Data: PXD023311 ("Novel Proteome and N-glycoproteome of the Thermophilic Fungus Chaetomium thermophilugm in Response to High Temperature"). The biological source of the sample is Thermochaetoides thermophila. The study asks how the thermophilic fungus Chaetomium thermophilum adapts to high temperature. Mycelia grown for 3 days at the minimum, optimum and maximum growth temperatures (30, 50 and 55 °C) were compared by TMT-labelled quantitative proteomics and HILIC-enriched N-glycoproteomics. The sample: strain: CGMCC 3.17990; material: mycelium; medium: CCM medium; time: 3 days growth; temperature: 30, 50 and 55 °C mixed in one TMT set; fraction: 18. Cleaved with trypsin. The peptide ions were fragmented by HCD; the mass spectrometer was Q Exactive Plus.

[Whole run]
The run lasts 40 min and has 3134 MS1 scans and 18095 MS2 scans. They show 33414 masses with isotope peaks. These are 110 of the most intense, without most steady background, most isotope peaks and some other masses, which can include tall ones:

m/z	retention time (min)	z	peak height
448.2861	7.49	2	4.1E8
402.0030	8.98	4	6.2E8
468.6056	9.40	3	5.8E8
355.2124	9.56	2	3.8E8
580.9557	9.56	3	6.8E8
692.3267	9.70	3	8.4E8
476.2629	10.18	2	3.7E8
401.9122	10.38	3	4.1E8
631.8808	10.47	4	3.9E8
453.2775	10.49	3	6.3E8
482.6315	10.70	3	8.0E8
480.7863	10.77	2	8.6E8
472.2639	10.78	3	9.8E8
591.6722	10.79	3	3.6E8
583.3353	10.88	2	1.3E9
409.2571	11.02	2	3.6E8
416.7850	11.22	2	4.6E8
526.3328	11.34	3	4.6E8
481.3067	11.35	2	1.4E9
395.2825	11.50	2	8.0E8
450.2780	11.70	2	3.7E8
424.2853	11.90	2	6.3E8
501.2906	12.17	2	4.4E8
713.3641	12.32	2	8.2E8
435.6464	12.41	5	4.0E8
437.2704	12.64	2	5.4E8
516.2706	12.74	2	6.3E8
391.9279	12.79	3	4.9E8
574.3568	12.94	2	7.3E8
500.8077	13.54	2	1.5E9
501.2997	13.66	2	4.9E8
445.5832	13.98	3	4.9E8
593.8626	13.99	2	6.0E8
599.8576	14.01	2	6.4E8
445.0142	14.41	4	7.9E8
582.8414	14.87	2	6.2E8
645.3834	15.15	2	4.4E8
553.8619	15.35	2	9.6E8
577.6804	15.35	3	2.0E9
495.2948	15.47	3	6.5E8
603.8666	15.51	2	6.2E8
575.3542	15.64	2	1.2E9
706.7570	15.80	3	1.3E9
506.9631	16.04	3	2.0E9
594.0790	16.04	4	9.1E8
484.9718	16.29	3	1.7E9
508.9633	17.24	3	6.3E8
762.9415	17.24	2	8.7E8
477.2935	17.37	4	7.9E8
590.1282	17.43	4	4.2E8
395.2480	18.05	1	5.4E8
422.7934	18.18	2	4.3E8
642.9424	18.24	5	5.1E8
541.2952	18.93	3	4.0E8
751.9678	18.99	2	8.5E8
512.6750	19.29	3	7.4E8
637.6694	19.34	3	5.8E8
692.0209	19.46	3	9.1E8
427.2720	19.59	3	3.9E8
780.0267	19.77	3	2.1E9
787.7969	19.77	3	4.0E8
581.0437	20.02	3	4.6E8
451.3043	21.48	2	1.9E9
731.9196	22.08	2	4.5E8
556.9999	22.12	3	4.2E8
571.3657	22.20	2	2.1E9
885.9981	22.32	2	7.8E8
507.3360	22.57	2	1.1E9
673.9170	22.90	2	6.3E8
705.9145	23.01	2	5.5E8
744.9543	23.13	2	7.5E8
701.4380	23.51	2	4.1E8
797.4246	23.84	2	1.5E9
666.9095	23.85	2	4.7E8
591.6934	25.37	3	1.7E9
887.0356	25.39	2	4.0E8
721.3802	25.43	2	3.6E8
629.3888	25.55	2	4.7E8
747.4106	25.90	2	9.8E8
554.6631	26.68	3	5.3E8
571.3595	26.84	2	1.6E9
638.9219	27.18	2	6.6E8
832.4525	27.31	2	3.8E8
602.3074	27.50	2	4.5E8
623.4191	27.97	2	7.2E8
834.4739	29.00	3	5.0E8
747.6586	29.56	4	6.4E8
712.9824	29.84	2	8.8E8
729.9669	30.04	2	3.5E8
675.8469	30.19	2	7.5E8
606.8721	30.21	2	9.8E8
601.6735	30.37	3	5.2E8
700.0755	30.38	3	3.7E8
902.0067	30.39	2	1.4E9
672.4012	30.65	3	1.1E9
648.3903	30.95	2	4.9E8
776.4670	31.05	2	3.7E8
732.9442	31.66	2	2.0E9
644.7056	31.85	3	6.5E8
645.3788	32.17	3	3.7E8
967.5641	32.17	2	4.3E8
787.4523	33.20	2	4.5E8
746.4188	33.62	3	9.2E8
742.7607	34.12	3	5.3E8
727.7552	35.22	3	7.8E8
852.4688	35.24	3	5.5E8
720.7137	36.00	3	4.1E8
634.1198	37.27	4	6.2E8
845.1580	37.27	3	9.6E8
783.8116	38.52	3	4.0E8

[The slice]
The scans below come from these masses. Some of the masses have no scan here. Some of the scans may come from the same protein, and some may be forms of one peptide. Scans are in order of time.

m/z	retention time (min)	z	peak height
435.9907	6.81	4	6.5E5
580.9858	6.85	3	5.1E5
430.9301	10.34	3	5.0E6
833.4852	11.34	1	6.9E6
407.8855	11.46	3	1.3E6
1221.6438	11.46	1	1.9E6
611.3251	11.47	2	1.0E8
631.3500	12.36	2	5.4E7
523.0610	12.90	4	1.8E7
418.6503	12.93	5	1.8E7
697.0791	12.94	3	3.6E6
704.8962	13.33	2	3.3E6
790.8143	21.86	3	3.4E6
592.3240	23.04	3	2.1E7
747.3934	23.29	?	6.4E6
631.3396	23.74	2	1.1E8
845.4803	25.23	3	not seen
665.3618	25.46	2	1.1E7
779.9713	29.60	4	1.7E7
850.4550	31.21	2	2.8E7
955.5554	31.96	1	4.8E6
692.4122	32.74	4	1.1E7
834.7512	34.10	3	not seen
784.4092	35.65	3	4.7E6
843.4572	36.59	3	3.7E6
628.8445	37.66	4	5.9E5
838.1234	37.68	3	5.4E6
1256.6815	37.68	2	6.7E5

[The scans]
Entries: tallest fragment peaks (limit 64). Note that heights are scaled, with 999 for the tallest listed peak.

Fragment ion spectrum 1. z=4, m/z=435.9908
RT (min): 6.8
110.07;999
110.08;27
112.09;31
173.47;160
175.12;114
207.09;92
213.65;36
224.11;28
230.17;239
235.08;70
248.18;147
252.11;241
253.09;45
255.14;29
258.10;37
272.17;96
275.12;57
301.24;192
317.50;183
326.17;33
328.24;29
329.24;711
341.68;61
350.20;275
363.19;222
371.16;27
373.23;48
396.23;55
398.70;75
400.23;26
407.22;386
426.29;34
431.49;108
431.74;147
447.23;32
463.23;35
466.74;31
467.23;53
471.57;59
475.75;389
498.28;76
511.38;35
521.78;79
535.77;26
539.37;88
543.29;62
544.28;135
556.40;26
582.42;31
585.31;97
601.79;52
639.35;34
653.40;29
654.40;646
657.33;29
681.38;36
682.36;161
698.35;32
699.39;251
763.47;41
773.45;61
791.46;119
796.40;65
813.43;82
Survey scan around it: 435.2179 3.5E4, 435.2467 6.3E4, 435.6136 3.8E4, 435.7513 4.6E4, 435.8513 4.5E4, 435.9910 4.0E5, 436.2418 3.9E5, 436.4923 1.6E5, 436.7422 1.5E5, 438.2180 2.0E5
Peak labels: 110.07 -> immonium H, 112.09 -> immonium R-NH3, 175.12 -> y1, 224.11 -> int HN-CO, 230.17 -> cleaved tag, 252.11 -> int HN, 253.09 -> int DH, 255.14 -> y2-NH3, 272.17 -> y2, 275.12 -> int HH, 301.24 -> a1, 317.50 -> y8^3+, 326.17 -> int PLD, 329.24 -> b1, 341.68 -> y6-NH3^2+, 350.20 -> y6^2+, 363.19 -> y9^3+, 396.23 -> b5^2+, 398.70 -> y7-NH3^2+, 407.22 -> y7^2+, 426.29 -> b2, 431.49 -> parent-H2O^4+, 431.74 -> parent-NH3^4+, 463.23 -> int PLDH, 466.74 -> y8-H2O^2+, 467.23 -> y8-NH3^2+, 471.57 -> y12^3+, 475.75 -> y8^2+, 498.28 -> y4-NH3, 511.38 -> a3, 521.78 -> b7^2+, 535.77 -> y9-NH3^2+, 539.37 -> b3, 544.28 -> y9^2+, 585.31 -> y5-NH3, 601.79 -> y10^2+, 654.40 -> b4, 681.38 -> y6-H2O, 682.36 -> y6-NH3, 699.39 -> y6, 763.47 -> a5, 773.45 -> b5-H2O, 791.46 -> b5, 796.40 -> y7-NH3, 813.43 -> y7
Possible sequences: {"[TMT6plex]-VPLDHHNPSSRPR": "very high"}

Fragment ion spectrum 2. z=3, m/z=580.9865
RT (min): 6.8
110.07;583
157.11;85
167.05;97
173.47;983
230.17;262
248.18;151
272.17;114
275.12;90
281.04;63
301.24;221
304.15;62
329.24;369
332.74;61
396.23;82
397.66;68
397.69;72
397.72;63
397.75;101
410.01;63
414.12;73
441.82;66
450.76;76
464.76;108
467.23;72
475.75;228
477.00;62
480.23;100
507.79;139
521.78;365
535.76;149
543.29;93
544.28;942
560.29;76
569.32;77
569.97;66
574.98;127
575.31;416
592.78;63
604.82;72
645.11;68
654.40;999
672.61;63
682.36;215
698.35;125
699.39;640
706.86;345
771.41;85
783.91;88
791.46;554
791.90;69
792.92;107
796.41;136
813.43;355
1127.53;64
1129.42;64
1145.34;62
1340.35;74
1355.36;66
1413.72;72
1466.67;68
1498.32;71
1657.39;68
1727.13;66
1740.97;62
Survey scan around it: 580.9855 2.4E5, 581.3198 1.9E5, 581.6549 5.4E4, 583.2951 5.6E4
Same neutral mass as scan 1, at another charge and at about the same time. The peaks in common include scan 1's b5, b5^2+, b7^2+, y2, y6, y7, y8^2+ and y9^2+.
Peak labels: 110.07 -> immonium H, 157.11 -> y1-H2O, 230.17 -> cleaved tag, 272.17 -> y2, 275.12 -> int HH, 301.24 -> a1, 329.24 -> b1, 396.23 -> b5^2+, 464.76 -> b6^2+, 467.23 -> y8-NH3^2+, 475.75 -> y8^2+, 521.78 -> b7^2+, 535.76 -> y9-NH3^2+, 544.28 -> y9^2+, 574.98 -> parent-H2O^3+, 575.31 -> parent-NH3^3+, 592.78 -> y10-H2O^2+, 604.82 -> b9-H2O^2+, 654.40 -> b4, 682.36 -> y6-NH3, 699.39 -> y6, 706.86 -> y12^2+, 791.46 -> b5, 796.41 -> y7-NH3, 813.43 -> y7
Possible sequences: {"[TMT6plex]-VPLDHHNPSSRPR": "very high"}

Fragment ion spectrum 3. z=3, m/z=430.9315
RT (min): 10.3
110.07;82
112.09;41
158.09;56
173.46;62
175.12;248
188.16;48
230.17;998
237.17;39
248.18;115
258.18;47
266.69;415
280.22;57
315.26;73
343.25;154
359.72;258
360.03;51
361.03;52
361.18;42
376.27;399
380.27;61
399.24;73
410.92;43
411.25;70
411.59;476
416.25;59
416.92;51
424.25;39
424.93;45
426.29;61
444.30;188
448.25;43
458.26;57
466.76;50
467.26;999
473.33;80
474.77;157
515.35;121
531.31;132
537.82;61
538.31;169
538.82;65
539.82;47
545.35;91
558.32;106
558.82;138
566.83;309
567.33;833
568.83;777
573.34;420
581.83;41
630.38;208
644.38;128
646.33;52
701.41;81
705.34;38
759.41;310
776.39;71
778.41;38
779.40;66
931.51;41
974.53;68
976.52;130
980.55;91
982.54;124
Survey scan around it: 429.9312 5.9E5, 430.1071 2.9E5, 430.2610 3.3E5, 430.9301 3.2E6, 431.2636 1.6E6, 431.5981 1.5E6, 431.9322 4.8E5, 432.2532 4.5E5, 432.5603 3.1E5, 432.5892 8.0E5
Peak labels: 112.09 -> immonium R-NH3, 230.17 -> cleaved tag, 258.18 -> y2-NH3^2+, 266.69 -> y2^2+, 315.26 -> a1, 343.25 -> b1, 359.72 -> y4^2+, 376.27 -> y1, 424.25 -> y5^2+, 424.93 -> parent-H2O^3+, 426.29 -> b2-H2O, 444.30 -> b2, 458.26 -> b6^2+, 474.77 -> y6^2+, 515.35 -> y2-NH3, 545.35 -> a3, 573.34 -> b3, 630.38 -> y3-NH3, 644.38 -> b4, 701.41 -> y4-NH3, 759.41 -> b5, 931.51 -> y6-NH3
Possible sequences: {"[TMT6plex]-LTEADRK[TMT6plex]": "very high"}

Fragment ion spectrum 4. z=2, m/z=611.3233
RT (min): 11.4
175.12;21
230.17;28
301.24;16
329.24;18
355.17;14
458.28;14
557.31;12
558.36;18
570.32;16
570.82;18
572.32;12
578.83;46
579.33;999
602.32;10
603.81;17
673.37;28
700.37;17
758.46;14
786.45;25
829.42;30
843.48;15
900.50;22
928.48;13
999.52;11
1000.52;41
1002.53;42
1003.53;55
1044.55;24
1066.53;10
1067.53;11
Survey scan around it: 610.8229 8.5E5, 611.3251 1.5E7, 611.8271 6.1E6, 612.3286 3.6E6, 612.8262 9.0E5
Peak labels: 175.12 -> y1, 230.17 -> cleaved tag, 301.24 -> a1, 329.24 -> b1, 458.28 -> b2, 572.32 -> b3, 579.33 -> parent-CH4SO^2+, 602.32 -> parent-H2O^2+, 673.37 -> b4, 700.37 -> y7-CH4SO, 758.46 -> a5, 786.45 -> b5, 829.42 -> y8-CH4SO, 843.48 -> b6, 900.50 -> b7
Possible sequences: {"[TMT6plex]-VENTIGGM[Oxidation]R": "high"}

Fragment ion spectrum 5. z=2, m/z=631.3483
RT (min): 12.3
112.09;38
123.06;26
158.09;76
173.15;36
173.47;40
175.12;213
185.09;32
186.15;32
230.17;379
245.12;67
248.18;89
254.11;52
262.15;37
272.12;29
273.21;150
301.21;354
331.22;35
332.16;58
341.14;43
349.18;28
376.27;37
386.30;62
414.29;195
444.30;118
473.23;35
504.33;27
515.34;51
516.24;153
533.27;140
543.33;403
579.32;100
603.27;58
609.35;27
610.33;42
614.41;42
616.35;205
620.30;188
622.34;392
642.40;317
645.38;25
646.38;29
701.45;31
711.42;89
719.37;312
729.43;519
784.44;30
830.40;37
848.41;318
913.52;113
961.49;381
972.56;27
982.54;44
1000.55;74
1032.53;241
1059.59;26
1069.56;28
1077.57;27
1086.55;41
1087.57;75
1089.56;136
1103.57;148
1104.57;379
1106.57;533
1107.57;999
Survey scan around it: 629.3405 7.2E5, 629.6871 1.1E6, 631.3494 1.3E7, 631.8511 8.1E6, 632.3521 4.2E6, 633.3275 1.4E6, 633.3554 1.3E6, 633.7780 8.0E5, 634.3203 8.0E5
Peak labels: 112.09 -> immonium R-NH3, 158.09 -> y1-NH3, 175.12 -> y1, 185.09 -> int SP, 230.17 -> cleaved tag, 245.12 -> y2-NH3, 254.11 -> int SPS-H2O, 262.15 -> y2, 272.12 -> int SPS, 273.21 -> a1, 301.21 -> b1, 332.16 -> y3-NH3, 349.18 -> y3, 386.30 -> a2, 414.29 -> b2, 515.34 -> a3, 516.24 -> y5-NH3, 533.27 -> y5, 543.33 -> b3, 603.27 -> y6-NH3, 614.41 -> a4, 620.30 -> y6, 622.34 -> parent-H2O^2+, 642.40 -> b4, 711.42 -> b5-H2O, 719.37 -> y7, 729.43 -> b5, 830.40 -> y8-H2O, 848.41 -> y8, 913.52 -> b7, 961.49 -> y9, 982.54 -> b8-H2O, 1000.55 -> b8, 1069.56 -> b9-H2O
Possible sequences: {"[TMT6plex]-AIEVSPSSSR": "very high"}

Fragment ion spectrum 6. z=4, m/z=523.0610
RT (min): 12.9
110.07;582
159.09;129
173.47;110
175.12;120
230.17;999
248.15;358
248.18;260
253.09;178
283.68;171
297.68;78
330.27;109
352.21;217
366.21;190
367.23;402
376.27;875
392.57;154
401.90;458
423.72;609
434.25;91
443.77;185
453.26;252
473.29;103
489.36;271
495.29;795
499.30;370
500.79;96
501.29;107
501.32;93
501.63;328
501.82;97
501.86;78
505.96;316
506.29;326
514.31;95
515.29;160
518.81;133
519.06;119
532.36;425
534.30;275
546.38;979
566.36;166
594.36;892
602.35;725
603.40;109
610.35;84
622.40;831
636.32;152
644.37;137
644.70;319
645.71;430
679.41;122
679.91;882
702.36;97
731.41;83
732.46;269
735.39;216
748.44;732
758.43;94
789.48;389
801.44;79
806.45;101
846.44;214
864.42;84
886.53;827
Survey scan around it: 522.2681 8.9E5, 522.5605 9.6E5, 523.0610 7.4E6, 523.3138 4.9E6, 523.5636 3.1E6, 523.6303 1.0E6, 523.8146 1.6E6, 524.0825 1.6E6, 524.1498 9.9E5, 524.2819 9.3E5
Peak labels: 110.07 -> immonium H, 159.09 -> immonium W, 230.17 -> cleaved tag, 248.15 -> b2^2+, 253.09 -> int HD, 297.68 -> b3^2+, 366.21 -> b4^2+, 367.23 -> b1, 376.27 -> y1, 401.90 -> b6^3+, 423.72 -> b5^2+, 434.25 -> b7^3+, 443.77 -> y6^2+, 453.26 -> b8^3+, 473.29 -> int DK[TMT6plex], 489.36 -> y2, 495.29 -> b2, 499.30 -> y9^3+, 515.29 -> b9^3+, 518.81 -> parent-NH3^4+, 519.06 -> parent-NH3^4+ isotope, 534.30 -> b10^3+, 546.38 -> y3, 566.36 -> a3, 594.36 -> b3, 602.35 -> b6^2+, 610.35 -> int HDK[TMT6plex], 622.40 -> y7^2+, 679.91 -> y8^2+, 731.41 -> b4, 732.46 -> y4, 748.44 -> y9^2+, 789.48 -> y5, 846.44 -> b5, 886.53 -> y6
Possible sequences: {"[TMT6plex]-HQVHDK[TMT6plex]PGWGLK[TMT6plex]": "very high"}

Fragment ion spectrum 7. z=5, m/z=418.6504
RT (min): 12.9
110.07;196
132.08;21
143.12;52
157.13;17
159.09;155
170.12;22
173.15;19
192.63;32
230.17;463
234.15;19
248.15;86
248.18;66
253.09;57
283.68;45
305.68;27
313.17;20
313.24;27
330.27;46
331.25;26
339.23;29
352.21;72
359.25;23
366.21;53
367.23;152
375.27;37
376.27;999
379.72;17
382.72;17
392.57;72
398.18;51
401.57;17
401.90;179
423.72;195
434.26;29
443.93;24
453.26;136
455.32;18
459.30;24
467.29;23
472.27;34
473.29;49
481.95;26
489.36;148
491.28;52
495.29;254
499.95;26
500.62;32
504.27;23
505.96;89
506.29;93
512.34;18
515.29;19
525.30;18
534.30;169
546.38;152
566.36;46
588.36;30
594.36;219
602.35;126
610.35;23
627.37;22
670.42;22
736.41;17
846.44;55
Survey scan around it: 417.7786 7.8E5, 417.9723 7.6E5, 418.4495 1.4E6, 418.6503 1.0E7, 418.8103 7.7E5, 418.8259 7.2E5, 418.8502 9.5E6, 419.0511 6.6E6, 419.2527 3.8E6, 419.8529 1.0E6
Same neutral mass as scan 6, in a different charge state and at about the same time. Recurring here: that scan's b6^3+, b7^3+, b8^3+, b9^3+, b10^3+, y1, y2 and y3.
Peak labels: 110.07 -> immonium H, 159.09 -> immonium W, 230.17 -> cleaved tag, 248.15 -> b2^2+, 253.09 -> int HD, 339.23 -> a1, 359.25 -> y1-NH3, 366.21 -> b4^2+, 367.23 -> b1, 376.27 -> y1, 398.18 -> int PGWG, 401.90 -> b6^3+, 423.72 -> b5^2+, 434.26 -> b7^3+, 453.26 -> b8^3+, 455.32 -> int K[TMT6plex]P, 467.29 -> a2, 473.29 -> int DK[TMT6plex], 489.36 -> y2, 495.29 -> b2, 512.34 -> int K[TMT6plex]PG, 515.29 -> b9^3+, 534.30 -> b10^3+, 546.38 -> y3, 566.36 -> a3, 594.36 -> b3, 602.35 -> b6^2+, 610.35 -> int HDK[TMT6plex], 627.37 -> int DK[TMT6plex]PG, 846.44 -> b5
Possible sequences: {"[TMT6plex]-HQVHDK[TMT6plex]PGWGLK[TMT6plex]": "very high"}

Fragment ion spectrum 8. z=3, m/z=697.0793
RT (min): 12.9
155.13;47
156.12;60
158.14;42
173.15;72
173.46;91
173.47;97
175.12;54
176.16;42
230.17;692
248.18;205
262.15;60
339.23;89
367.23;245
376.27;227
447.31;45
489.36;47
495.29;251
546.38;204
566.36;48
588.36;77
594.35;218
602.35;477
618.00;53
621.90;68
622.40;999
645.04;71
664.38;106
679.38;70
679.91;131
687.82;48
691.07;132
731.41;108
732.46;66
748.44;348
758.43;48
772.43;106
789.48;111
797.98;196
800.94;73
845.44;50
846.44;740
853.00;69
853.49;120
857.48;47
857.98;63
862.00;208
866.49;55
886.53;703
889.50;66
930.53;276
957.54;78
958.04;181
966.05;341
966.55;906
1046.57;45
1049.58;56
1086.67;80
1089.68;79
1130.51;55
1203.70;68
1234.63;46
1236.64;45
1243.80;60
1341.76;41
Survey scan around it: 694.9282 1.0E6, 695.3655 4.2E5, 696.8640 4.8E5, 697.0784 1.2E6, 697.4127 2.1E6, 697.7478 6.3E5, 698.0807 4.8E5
The same neutral mass as scan 7, at another charge and at about the same time. Recurring here: scan 7's b1, b2, b3, b5, b6^2+, y1, y2 and y3.
Peak labels: 230.17 -> cleaved tag, 339.23 -> a1, 367.23 -> b1, 376.27 -> y1, 489.36 -> y2, 495.29 -> b2, 546.38 -> y3, 566.36 -> a3, 594.35 -> b3, 602.35 -> b6^2+, 622.40 -> y7^2+, 679.38 -> b8^2+, 679.91 -> y8^2+, 691.07 -> parent-H2O^3+, 731.41 -> b4, 732.46 -> y4, 748.44 -> y9^2+, 772.43 -> b9^2+, 789.48 -> y5, 797.98 -> y10^2+, 800.94 -> b10^2+, 846.44 -> b5, 853.00 -> y11-H2O^2+, 853.49 -> y11-NH3^2+, 857.48 -> b11^2+, 857.98 -> b11^2+ isotope, 862.00 -> y11^2+, 886.53 -> y6, 1203.70 -> b6, 1243.80 -> y7
Possible sequences: {"[TMT6plex]-HQVHDK[TMT6plex]PGWGLK[TMT6plex]": "very high"}

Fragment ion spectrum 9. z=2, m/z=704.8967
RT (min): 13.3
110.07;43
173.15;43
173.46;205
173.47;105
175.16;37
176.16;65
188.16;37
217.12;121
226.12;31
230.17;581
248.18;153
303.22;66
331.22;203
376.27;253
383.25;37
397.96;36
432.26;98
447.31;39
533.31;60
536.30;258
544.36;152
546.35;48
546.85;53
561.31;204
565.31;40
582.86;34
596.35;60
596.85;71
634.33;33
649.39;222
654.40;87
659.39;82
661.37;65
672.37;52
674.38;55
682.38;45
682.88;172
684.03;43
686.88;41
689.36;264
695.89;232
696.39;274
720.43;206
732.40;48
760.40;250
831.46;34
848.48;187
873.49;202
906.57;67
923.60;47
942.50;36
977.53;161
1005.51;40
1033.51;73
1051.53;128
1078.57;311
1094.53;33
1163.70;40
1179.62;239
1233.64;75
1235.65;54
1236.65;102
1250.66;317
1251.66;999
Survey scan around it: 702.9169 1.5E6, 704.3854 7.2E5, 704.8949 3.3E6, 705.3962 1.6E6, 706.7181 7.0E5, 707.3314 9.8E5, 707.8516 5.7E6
Peak labels: 230.17 -> cleaved tag, 303.22 -> a1, 331.22 -> b1, 376.27 -> y1, 432.26 -> b2, 533.31 -> a3, 536.30 -> y2, 561.31 -> b3, 649.39 -> y3, 661.37 -> a4, 689.36 -> b4, 695.89 -> parent-H2O^2+, 696.39 -> parent-NH3^2+, 720.43 -> y4, 732.40 -> a5, 760.40 -> b5, 831.46 -> y5-NH3, 848.48 -> y5, 873.49 -> b6, 977.53 -> y6, 1005.51 -> a7, 1033.51 -> b7, 1078.57 -> y7
Possible sequences: {"[TMT6plex]-TTEQALC[Carbamidomethyl]K[TMT6plex]": "very high"}

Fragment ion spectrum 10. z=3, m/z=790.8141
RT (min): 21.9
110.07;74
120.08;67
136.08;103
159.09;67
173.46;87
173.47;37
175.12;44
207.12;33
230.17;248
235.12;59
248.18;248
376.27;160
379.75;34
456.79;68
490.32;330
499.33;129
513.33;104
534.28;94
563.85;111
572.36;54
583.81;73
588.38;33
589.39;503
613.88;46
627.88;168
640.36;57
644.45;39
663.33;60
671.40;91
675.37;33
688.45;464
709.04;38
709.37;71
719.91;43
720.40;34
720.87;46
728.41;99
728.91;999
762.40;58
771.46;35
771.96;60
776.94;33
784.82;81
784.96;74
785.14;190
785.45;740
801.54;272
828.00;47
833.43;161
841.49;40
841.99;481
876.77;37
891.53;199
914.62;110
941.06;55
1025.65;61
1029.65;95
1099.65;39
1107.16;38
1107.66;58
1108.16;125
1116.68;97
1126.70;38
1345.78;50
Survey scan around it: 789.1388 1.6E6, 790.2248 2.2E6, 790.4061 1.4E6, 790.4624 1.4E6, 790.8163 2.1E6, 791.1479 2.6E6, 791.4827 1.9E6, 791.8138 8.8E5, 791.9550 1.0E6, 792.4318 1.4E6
Peak labels: nothing assigned
Possible sequences: no confident match

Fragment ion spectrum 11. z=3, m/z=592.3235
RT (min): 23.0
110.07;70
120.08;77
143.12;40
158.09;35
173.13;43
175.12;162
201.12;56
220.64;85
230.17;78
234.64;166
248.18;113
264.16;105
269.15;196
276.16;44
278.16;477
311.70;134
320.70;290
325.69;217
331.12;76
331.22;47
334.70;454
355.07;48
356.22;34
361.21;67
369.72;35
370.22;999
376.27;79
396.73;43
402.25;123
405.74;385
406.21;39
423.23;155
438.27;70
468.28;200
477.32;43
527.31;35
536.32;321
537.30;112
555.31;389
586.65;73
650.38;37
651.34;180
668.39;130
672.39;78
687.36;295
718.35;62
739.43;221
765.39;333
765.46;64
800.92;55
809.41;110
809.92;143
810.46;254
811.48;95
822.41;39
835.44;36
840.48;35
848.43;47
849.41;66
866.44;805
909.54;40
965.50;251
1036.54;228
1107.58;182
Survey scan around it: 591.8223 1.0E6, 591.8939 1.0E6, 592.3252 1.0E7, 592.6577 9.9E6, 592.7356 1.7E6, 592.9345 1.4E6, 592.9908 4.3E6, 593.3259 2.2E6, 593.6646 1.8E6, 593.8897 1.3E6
Peak labels: 110.07 -> immonium H, 120.08 -> immonium F, 158.09 -> y1-NH3, 173.13 -> int SL-CO, 175.12 -> y1, 201.12 -> int SL, 230.17 -> cleaved tag, 234.64 -> b2^2+, 269.15 -> b3-H2O^2+, 276.16 -> y2, 278.16 -> b3^2+, 325.69 -> b4-H2O^2+, 331.12 -> int TND, 331.22 -> b1, 334.70 -> b4^2+, 361.21 -> b5-H2O^2+, 370.22 -> b5^2+, 396.73 -> b6-H2O^2+, 405.74 -> b6^2+, 406.21 -> y3-NH3, 423.23 -> y3, 468.28 -> b2, 527.31 -> a3, 536.32 -> y4, 537.30 -> b3-H2O, 555.31 -> b3, 586.65 -> parent-NH3^3+, 650.38 -> b4-H2O, 651.34 -> y5, 668.39 -> b4, 739.43 -> b5, 765.39 -> y6, 810.46 -> b6, 848.43 -> y7-H2O, 849.41 -> y7-NH3, 866.44 -> y7, 909.54 -> b7, 965.50 -> y8, 1036.54 -> y9, 1107.58 -> y10
Possible sequences: {"[TMT6plex]-THSLAAVTNDIFTR": "very high"}

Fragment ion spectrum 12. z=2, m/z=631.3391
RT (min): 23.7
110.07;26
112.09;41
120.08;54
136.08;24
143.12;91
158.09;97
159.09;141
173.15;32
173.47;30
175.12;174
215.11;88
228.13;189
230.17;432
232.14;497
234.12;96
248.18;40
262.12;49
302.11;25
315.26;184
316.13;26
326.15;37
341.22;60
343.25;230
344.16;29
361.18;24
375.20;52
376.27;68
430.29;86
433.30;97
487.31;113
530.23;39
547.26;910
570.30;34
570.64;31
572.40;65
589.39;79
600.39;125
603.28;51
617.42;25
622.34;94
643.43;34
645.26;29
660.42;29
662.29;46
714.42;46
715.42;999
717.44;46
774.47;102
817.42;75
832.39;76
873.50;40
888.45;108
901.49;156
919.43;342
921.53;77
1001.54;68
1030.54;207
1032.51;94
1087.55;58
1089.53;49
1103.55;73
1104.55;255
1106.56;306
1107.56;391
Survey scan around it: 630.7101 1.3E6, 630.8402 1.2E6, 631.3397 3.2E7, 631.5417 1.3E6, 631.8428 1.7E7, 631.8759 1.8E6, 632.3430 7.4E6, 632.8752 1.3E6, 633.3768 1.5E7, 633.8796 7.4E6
Peak labels: 112.09 -> immonium R-NH3, 158.09 -> y1-NH3, 159.09 -> immonium W, 175.12 -> y1, 215.11 -> y2-NH3, 230.17 -> cleaved tag, 232.14 -> y2, 302.11 -> int DW, 315.26 -> a1, 316.13 -> int WE, 343.25 -> b1, 344.16 -> y3-NH3, 361.18 -> y3, 430.29 -> b2, 487.31 -> b3, 530.23 -> y4-NH3, 547.26 -> y4, 572.40 -> a4, 600.39 -> b4, 622.34 -> parent-H2O^2+, 645.26 -> y5-NH3, 662.29 -> y5, 715.42 -> b5, 832.39 -> y7, 873.50 -> a6, 901.49 -> b6, 919.43 -> y8, 1030.54 -> b7, 1087.55 -> b8
Possible sequences: {"[TMT6plex]-ISGIDWEGR": "very high"}

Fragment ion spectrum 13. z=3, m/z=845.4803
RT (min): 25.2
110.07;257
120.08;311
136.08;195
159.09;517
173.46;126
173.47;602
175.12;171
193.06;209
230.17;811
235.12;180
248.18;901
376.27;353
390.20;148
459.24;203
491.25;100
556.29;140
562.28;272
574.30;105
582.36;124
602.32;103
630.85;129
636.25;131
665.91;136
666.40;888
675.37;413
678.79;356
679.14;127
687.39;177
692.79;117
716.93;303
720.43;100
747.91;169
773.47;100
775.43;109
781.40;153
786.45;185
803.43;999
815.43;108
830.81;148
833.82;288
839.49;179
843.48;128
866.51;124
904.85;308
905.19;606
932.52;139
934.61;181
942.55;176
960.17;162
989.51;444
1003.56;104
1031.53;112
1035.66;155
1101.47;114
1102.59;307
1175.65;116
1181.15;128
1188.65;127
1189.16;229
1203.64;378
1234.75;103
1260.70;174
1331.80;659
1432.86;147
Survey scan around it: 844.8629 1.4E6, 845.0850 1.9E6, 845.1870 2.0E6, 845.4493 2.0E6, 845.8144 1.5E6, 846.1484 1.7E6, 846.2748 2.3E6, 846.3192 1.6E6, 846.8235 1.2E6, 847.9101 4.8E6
Peak labels: 159.09 -> immonium W, 230.17 -> cleaved tag, 376.27 -> y1, 390.20 -> b1, 491.25 -> b2, 562.28 -> b3, 582.36 -> y6^2+, 666.40 -> y8^2+, 675.37 -> b4, 716.93 -> y9^2+, 773.47 -> y10^2+, 775.43 -> a5, 803.43 -> b5, 866.51 -> y11^2+, 934.61 -> y4, 989.51 -> b6, 1035.66 -> y5, 1102.59 -> b7, 1203.64 -> b8, 1234.75 -> y7, 1331.80 -> y8, 1432.86 -> y9
Possible sequences: {"[TMT6plex]-C[Carbamidomethyl]TALQWLTPAQTSNK[TMT6plex]K[TMT6plex]": "very high"}

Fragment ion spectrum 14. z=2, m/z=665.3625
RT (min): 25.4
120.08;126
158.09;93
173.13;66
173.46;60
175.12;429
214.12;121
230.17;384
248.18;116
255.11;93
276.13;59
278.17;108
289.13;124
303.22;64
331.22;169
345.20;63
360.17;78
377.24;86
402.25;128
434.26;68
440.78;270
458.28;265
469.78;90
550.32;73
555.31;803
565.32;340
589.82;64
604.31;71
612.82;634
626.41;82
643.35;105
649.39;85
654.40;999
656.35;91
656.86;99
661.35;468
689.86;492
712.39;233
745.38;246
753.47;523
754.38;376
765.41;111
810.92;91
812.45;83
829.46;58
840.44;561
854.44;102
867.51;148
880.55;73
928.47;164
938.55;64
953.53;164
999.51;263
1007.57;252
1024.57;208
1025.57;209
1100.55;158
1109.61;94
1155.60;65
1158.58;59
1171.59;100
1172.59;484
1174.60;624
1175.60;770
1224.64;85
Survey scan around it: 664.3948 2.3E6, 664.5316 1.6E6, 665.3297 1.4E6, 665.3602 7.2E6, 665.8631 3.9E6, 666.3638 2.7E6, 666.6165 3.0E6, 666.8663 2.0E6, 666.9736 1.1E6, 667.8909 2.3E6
Peak labels: 120.08 -> immonium F, 158.09 -> y1-NH3, 175.12 -> y1, 230.17 -> cleaved tag, 289.13 -> y2-NH3, 303.22 -> a1, 331.22 -> b1, 360.17 -> y3-NH3, 402.25 -> b2, 565.32 -> b3, 656.35 -> parent-H2O^2+, 656.86 -> parent-H2O^2+ isotope, 712.39 -> b4, 765.41 -> y6, 812.45 -> a5, 840.44 -> b5, 928.47 -> y7, 953.53 -> b6, 999.51 -> y8, 1024.57 -> b7, 1025.57 -> b7 isotope, 1155.60 -> b8
Possible sequences: {"[TMT6plex]-TAYFQIAMR": "very high"}

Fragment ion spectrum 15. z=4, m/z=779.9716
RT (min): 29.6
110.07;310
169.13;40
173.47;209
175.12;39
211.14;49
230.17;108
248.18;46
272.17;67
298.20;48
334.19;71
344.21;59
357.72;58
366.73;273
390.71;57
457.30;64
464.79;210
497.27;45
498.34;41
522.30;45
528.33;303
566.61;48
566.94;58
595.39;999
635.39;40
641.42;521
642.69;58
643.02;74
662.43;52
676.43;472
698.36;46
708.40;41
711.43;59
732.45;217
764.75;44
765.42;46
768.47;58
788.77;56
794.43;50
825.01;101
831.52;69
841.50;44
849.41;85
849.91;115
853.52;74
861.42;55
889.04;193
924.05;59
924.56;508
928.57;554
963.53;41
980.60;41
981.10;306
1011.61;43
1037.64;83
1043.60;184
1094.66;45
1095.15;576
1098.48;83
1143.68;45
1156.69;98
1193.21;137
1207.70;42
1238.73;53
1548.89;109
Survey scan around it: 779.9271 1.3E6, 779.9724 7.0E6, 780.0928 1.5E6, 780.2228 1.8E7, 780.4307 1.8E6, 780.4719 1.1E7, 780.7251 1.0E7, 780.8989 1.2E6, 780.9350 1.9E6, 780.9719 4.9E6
Peak labels: 110.07 -> immonium H, 175.12 -> y1, 211.14 -> int IP, 230.17 -> cleaved tag, 272.17 -> y2, 298.20 -> y5^2+, 334.19 -> int PVH, 344.21 -> b1, 366.73 -> y6^2+, 457.30 -> b2, 464.79 -> y8^2+, 497.27 -> int PSLGAA, 498.34 -> y4, 522.30 -> y9^2+, 528.33 -> b3, 595.39 -> y5, 635.39 -> y11^2+, 641.42 -> b4, 676.43 -> b9^2+, 711.43 -> int PAANK[TMT6plex], 732.45 -> y6, 768.47 -> b11^2+, 825.01 -> b12^2+, 831.52 -> y7, 841.50 -> b21^3+, 853.52 -> b13^2+, 889.04 -> b14^2+, 924.56 -> b15^2+, 928.57 -> y8, 981.10 -> b16^2+, 1037.64 -> b17^2+, 1043.60 -> y9, 1095.15 -> b18^2+, 1143.68 -> b19^2+, 1156.69 -> y10, 1193.21 -> b20^2+, 1238.73 -> y22^2+
Possible sequences: {"[TMT6plex]-NLAIPAANK[TMT6plex]PSLGAALLDPVHPILPR": "very high"}

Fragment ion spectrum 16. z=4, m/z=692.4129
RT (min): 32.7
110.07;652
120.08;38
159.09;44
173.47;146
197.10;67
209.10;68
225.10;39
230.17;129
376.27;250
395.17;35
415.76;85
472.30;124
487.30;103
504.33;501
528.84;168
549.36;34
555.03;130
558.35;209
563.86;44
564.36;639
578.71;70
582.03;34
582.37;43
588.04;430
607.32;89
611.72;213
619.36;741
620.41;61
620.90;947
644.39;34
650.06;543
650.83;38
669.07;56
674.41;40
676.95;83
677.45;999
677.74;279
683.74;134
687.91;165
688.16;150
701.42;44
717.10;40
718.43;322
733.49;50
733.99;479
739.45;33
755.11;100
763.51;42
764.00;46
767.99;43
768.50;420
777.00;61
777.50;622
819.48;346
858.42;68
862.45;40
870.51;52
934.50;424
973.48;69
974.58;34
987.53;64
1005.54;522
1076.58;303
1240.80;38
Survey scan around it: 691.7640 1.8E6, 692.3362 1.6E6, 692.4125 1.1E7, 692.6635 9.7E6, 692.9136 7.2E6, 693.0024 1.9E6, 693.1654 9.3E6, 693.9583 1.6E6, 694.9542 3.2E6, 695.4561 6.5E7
Peak labels: 110.07 -> immonium H, 197.10 -> int SH-CO, 209.10 -> int HA, 225.10 -> int SH, 230.17 -> cleaved tag, 376.27 -> y1, 395.17 -> int HAAD, 415.76 -> b3^2+, 472.30 -> b4^2+, 487.30 -> y2-NH3, 504.33 -> y2, 528.84 -> b5^2+, 564.36 -> b6^2+, 588.04 -> b12^3+, 607.32 -> y9^2+, 611.72 -> b13^3+, 619.36 -> y3, 620.90 -> b7^2+, 650.06 -> b14^3+, 677.45 -> b8^2+, 683.74 -> b15^3+, 687.91 -> parent-H2O^4+, 688.16 -> parent-NH3^4+, 718.43 -> y4, 733.99 -> b9^2+, 755.11 -> b17^3+, 768.50 -> b10-H2O^2+, 777.50 -> b10^2+, 819.48 -> y5, 934.50 -> y6, 974.58 -> b14^2+, 987.53 -> y7-H2O, 1005.54 -> y7, 1076.58 -> y8, 1240.80 -> b7
Possible sequences: {"[TMT6plex]-NK[TMT6plex]ELLALLLSHAADTVDQK[TMT6plex]": "very high"}

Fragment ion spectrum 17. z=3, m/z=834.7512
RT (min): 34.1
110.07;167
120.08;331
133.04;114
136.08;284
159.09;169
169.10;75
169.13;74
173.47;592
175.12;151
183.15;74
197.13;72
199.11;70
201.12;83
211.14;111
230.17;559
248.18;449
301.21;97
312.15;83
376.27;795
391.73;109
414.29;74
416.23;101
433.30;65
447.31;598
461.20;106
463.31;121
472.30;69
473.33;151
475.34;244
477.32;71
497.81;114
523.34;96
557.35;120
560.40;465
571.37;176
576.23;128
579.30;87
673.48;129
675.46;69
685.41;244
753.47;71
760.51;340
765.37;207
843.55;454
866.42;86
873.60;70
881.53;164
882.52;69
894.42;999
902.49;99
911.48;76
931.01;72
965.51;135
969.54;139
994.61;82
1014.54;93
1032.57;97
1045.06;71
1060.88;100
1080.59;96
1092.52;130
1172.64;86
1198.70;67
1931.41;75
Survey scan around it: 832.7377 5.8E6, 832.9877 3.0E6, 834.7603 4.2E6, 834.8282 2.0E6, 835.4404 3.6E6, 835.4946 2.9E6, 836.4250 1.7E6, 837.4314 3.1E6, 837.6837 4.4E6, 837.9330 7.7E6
Peak labels: 120.08 -> immonium F, 133.04 -> immonium C(cam), 136.08 -> immonium Y, 159.09 -> immonium W, 199.11 -> int PT, 201.12 -> int IS, 230.17 -> cleaved tag, 301.21 -> b1, 376.27 -> y1, 416.23 -> b2, 447.31 -> y2, 461.20 -> int PTFD, 560.40 -> y3, 576.23 -> int PTFDD, 579.30 -> b3, 673.48 -> y4, 760.51 -> y5, 765.37 -> b4, 866.42 -> a5, 873.60 -> y6, 894.42 -> b5, 1092.52 -> b7
Possible sequences: {"[TMT6plex]-ADYWEPTFDDC[Carbamidomethyl]ISLLAK[TMT6plex]": "high"}

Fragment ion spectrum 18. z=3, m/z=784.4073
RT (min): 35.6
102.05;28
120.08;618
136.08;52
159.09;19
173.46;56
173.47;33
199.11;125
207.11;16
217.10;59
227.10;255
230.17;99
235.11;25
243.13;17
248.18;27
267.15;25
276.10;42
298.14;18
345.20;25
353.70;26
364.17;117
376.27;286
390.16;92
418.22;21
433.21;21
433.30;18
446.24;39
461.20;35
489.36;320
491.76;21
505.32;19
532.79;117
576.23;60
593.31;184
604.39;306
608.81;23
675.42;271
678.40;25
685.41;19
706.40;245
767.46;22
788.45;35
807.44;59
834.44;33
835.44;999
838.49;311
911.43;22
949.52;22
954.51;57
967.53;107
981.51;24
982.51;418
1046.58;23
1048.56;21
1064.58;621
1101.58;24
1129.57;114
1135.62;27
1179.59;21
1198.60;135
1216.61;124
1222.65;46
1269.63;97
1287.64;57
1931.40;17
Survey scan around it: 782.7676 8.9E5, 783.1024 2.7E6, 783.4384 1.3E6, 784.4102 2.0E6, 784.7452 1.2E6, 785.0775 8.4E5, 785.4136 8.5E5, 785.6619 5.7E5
Peak labels: 102.05 -> immonium E, 120.08 -> immonium F, 136.08 -> immonium Y, 199.11 -> int PE-CO, 207.11 -> int FS-CO, 217.10 -> int FS-H2O, 227.10 -> int PE, 230.17 -> cleaved tag, 235.11 -> int FS, 243.13 -> int LE, 298.14 -> int APE, 345.20 -> b1, 376.27 -> y1, 390.16 -> int PEY, 446.24 -> b2, 461.20 -> int APEY, 489.36 -> y2, 532.79 -> y7^2+, 576.23 -> int PEYAD, 593.31 -> b3, 604.39 -> y3, 675.42 -> y4, 678.40 -> a4, 706.40 -> b4, 807.44 -> a5, 835.44 -> b5, 838.49 -> y5, 949.52 -> y6-H2O, 954.51 -> a6, 967.53 -> y6, 982.51 -> b6, 1046.58 -> y7-H2O, 1064.58 -> y7, 1101.58 -> a7, 1129.57 -> b7, 1135.62 -> y8, 1198.60 -> b8-H2O, 1216.61 -> b8, 1222.65 -> y9, 1269.63 -> b9-H2O, 1287.64 -> b9
Possible sequences: {"[TMT6plex]-DTFLEFFSAPEYADLK[TMT6plex]": "very high"}

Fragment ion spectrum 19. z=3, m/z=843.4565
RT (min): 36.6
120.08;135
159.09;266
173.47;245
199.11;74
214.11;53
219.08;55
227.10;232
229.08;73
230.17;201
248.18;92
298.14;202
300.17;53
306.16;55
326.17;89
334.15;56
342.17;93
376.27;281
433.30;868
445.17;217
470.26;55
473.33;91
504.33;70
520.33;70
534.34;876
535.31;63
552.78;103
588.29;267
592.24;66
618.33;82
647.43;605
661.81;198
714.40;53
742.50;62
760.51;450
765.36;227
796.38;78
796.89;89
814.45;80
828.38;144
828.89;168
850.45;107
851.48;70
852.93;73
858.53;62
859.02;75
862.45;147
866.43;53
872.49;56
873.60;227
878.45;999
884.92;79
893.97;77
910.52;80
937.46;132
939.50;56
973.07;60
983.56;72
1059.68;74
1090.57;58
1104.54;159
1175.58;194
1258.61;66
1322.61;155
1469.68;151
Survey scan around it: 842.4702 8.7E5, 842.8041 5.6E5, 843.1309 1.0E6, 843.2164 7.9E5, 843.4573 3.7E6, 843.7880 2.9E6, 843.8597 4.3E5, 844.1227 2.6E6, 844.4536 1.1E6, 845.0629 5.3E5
Peak labels: 120.08 -> immonium F, 159.09 -> immonium W, 199.11 -> int PE-CO, 219.08 -> int AM[Oxidation], 227.10 -> int PE, 230.17 -> cleaved tag, 298.14 -> int PEA, 300.17 -> int WL, 306.16 -> int FW-CO, 334.15 -> int FW, 376.27 -> y1, 433.30 -> y2, 445.17 -> int PEAM[Oxidation], 534.34 -> y3, 592.24 -> int PEAM[Oxidation]F, 618.33 -> b4, 647.43 -> y4, 742.50 -> y5-H2O, 760.51 -> y5, 765.36 -> b5, 814.45 -> b6-CH4SO, 850.45 -> a6, 873.60 -> y6, 878.45 -> b6, 1059.68 -> y7, 1090.57 -> y17-H2O^2+, 1104.54 -> b8, 1175.58 -> b9, 1258.61 -> b10-CH4SO, 1322.61 -> b10, 1469.68 -> b11
Possible sequences: {"[TMT6plex]-TGTEM[Oxidation]LPEAM[Oxidation]FWLLLTGK[TMT6plex]": "very high"}

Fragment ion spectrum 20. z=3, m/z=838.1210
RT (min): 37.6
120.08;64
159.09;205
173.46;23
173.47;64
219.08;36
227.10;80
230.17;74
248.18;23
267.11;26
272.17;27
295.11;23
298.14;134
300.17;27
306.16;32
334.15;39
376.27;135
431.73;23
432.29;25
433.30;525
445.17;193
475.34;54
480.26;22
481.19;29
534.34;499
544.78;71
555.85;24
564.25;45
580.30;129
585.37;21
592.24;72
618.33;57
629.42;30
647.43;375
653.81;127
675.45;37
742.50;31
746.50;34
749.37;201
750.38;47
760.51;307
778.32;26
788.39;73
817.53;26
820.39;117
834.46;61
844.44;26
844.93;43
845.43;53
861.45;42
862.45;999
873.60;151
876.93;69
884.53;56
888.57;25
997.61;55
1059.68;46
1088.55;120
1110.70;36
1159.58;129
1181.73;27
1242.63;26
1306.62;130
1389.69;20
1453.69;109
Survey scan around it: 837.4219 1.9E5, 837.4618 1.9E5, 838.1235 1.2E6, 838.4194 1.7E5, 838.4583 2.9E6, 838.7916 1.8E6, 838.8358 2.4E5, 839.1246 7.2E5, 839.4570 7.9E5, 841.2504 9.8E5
Relative to scan 19, this peptide measures about 16.01 Da lighter. Shared peaks include scan 19's b4, y1, y2, y3, y4, y5, y6 and y7. Moved by the same mass: that scan's b5 to 749.37, b6 to 862.45, b8 to 1088.55, b9 to 1159.58, b10 to 1306.62.
Peak labels: 120.08 -> immonium F, 159.09 -> immonium W, 219.08 -> int AM[Oxidation], 227.10 -> int PE, 230.17 -> cleaved tag, 267.11 -> int M[Oxidation]F-CO, 272.17 -> int WL-CO, 295.11 -> int M[Oxidation]F, 298.14 -> int PEA, 300.17 -> int WL, 306.16 -> int FW-CO, 334.15 -> int FW, 376.27 -> y1, 433.30 -> y2, 445.17 -> int PEAM[Oxidation], 481.19 -> int M[Oxidation]FW, 534.34 -> y3, 592.24 -> int PEAM[Oxidation]F, 618.33 -> b4, 629.42 -> y4-H2O, 647.43 -> y4, 742.50 -> y5-H2O, 749.37 -> b5, 760.51 -> y5, 778.32 -> int PEAM[Oxidation]FW, 834.46 -> a6, 844.44 -> b6-H2O, 862.45 -> b6, 873.60 -> y6, 1059.68 -> y7, 1088.55 -> b8, 1159.58 -> b9, 1306.62 -> b10, 1389.69 -> b11-CH4SO, 1453.69 -> b11
Possible sequences: {"[TMT6plex]-TGTEMLPEAM[Oxidation]FWLLLTGK[TMT6plex]": "very high"}

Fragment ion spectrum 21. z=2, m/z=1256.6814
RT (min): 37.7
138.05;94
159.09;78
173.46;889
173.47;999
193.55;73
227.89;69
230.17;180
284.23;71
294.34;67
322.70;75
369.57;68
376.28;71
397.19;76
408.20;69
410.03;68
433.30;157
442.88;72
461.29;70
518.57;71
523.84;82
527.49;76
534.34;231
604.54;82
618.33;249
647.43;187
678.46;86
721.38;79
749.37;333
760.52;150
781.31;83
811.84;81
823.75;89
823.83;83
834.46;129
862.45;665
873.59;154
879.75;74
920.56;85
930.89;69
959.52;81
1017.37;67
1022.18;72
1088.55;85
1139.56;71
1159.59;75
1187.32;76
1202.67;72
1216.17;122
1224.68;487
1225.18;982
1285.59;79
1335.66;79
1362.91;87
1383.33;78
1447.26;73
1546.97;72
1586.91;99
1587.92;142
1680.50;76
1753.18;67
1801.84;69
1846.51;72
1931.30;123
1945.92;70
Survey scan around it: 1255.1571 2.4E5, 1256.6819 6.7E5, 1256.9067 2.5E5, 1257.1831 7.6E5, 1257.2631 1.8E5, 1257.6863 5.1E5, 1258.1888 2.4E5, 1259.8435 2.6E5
Same neutral mass as scan 20, in a different charge state and at about the same time. Shared peaks include that scan's b8, b9, y1, y2, y3, y4, y5 and y6.
Peak labels: 159.09 -> immonium W, 230.17 -> cleaved tag, 376.28 -> y1, 433.30 -> y2, 461.29 -> a3, 534.34 -> y3, 618.33 -> b4, 647.43 -> y4, 721.38 -> a5, 749.37 -> b5, 760.52 -> y5, 834.46 -> a6, 862.45 -> b6, 873.59 -> y6, 959.52 -> b7, 1088.55 -> b8, 1159.59 -> b9, 1224.68 -> parent-CH4SO^2+, 1225.18 -> parent-CH4SO^2+ isotope, 1586.91 -> y12-CH4SO, 1587.92 -> y12-CH4SO isotope
Possible sequences: {"[TMT6plex]-TGTEMLPEAM[Oxidation]FWLLLTGK[TMT6plex]": "very high"}

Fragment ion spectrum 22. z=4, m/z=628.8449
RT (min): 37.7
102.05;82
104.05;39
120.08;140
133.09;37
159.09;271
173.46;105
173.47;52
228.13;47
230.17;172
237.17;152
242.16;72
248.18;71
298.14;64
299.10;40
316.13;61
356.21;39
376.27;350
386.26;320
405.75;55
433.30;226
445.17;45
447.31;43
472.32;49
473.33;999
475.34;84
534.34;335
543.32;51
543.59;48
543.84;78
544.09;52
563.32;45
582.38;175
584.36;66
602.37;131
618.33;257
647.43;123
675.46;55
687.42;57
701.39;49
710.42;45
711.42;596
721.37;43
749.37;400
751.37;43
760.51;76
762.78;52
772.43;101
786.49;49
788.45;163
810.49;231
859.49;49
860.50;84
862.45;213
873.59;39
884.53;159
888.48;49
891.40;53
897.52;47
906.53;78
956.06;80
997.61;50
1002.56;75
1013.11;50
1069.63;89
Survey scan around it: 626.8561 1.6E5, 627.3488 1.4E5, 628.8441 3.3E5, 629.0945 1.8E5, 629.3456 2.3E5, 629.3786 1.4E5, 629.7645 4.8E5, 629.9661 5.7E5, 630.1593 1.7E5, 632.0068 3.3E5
The same neutral mass as scan 21, at another charge and at about the same time. The peaks in common include scan 21's b5, b6, y1, y2, y3, y4, y5 and y6.
Peak labels: 102.05 -> immonium E, 104.05 -> immonium M, 120.08 -> immonium F, 159.09 -> immonium W, 230.17 -> cleaved tag, 298.14 -> int PEA, 376.27 -> y1, 433.30 -> y2, 445.17 -> int PEAM[Oxidation], 534.34 -> y3, 618.33 -> b4, 647.43 -> y4, 721.37 -> a5, 749.37 -> b5, 760.51 -> y5, 862.45 -> b6, 873.59 -> y6
Possible sequences: {"[TMT6plex]-TGTEMLPEAM[Oxidation]FWLLLTGK[TMT6plex]": "very high"}
Likely interfering peptide: [TMT6plex]-GVPVEVVDTIK[TMT6plex]DTVINFAWEPK[TMT6plex] (5+), giving 386.26 -> b2, 473.33 -> y2, 582.38 -> b4, 602.37 -> y3, 711.42 -> b5, 788.45 -> y4, 810.49 -> b6, 859.49 -> y5

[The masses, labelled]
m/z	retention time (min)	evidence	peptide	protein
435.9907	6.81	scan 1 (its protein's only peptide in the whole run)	[TMT6plex]-VPLDHHNPSSRPR	Aminopeptidase-like protein (G0SGR2) (rests on one peptide)
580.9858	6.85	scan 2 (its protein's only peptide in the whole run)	[TMT6plex]-VPLDHHNPSSRPR	Aminopeptidase-like protein (G0SGR2) (rests on one peptide)
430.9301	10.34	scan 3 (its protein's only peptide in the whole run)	[TMT6plex]-LTEADRK[TMT6plex]	RNA binding protein (G0S030) (rests on one peptide)
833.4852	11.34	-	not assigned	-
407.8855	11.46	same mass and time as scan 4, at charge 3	[TMT6plex]-VENTIGGM[Oxidation]R	Citrate synthase (G0S0Q0)
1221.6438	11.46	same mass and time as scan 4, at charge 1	[TMT6plex]-VENTIGGM[Oxidation]R	Citrate synthase (G0S0Q0)
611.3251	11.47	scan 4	[TMT6plex]-VENTIGGM[Oxidation]R	Citrate synthase (G0S0Q0)
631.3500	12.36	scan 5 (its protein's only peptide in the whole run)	[TMT6plex]-AIEVSPSSSR	Putative asparagine-rich protein (G0S7Q7) (rests on one peptide)
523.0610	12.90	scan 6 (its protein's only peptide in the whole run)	[TMT6plex]-HQVHDK[TMT6plex]PGWGLK[TMT6plex]	Methylenetetrahydrofolate dehydrogenase [NAD(+)] (G0S093) (rests on one peptide)
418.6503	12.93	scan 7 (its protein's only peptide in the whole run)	[TMT6plex]-HQVHDK[TMT6plex]PGWGLK[TMT6plex]	Methylenetetrahydrofolate dehydrogenase [NAD(+)] (G0S093) (rests on one peptide)
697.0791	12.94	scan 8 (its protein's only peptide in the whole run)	[TMT6plex]-HQVHDK[TMT6plex]PGWGLK[TMT6plex]	Methylenetetrahydrofolate dehydrogenase [NAD(+)] (G0S093) (rests on one peptide)
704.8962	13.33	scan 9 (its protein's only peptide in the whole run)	[TMT6plex]-TTEQALC[Carbamidomethyl]K[TMT6plex]	PHD-type domain-containing protein (G0S6H6) (rests on one peptide)
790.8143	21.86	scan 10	not assigned	-
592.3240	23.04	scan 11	[TMT6plex]-THSLAAVTNDIFTR	Urease accessory protein ureG-like protein (G0RZ97)
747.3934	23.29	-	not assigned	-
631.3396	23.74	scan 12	[TMT6plex]-ISGIDWEGR	Peptidase M1 leukotriene A4 hydrolase/aminopeptidase C-terminal domain-containing protein (G0SE57)
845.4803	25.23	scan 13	[TMT6plex]-C[Carbamidomethyl]TALQWLTPAQTSNK[TMT6plex]K[TMT6plex]	Peptidase M1 leukotriene A4 hydrolase/aminopeptidase C-terminal domain-containing protein (G0SE57)
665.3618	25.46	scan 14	[TMT6plex]-TAYFQIAMR	Peptidase M1 leukotriene A4 hydrolase/aminopeptidase C-terminal domain-containing protein (G0SE57)
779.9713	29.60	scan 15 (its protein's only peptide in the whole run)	[TMT6plex]-NLAIPAANK[TMT6plex]PSLGAALLDPVHPILPR	Large ribosomal subunit protein mL50 (G0S991) (rests on one peptide)
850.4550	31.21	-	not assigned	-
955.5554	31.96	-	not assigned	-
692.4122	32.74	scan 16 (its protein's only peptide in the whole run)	[TMT6plex]-NK[TMT6plex]ELLALLLSHAADTVDQK[TMT6plex]	Uncharacterized protein (G0S1Z9) (rests on one peptide)
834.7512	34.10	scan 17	[TMT6plex]-ADYWEPTFDDC[Carbamidomethyl]ISLLAK[TMT6plex]	Citrate synthase (G0S0Q0)
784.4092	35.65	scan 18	[TMT6plex]-DTFLEFFSAPEYADLK[TMT6plex]	Peptidase M1 leukotriene A4 hydrolase/aminopeptidase C-terminal domain-containing protein (G0SE57)
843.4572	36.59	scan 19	[TMT6plex]-TGTEM[Oxidation]LPEAM[Oxidation]FWLLLTGK[TMT6plex]	Citrate synthase (G0S0Q0)
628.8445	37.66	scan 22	[TMT6plex]-TGTEMLPEAM[Oxidation]FWLLLTGK[TMT6plex]	Citrate synthase (G0S0Q0)
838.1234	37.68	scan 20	[TMT6plex]-TGTEMLPEAM[Oxidation]FWLLLTGK[TMT6plex]	Citrate synthase (G0S0Q0)
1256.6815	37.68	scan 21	[TMT6plex]-TGTEMLPEAM[Oxidation]FWLLLTGK[TMT6plex]	Citrate synthase (G0S0Q0)

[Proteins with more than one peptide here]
- Scans 4, 17, 19, 20, 21 and 22: 3 peptides of Citrate synthase (CTHT_0010810, G0S0Q0, Chaetomium thermophilum). These scans cover residues 68-76, 113-130 and 195-211 of its 473 residues.
- Scans 12, 13, 14 and 18: 4 peptides of Peptidase M1 leukotriene A4 hydrolase/aminopeptidase C-terminal domain-containing protein (CTHT_0062520, G0SE57, Chaetomium thermophilum). These scans cover residues 113-128, 425-440, 443-451 and 536-544 of its 612 residues.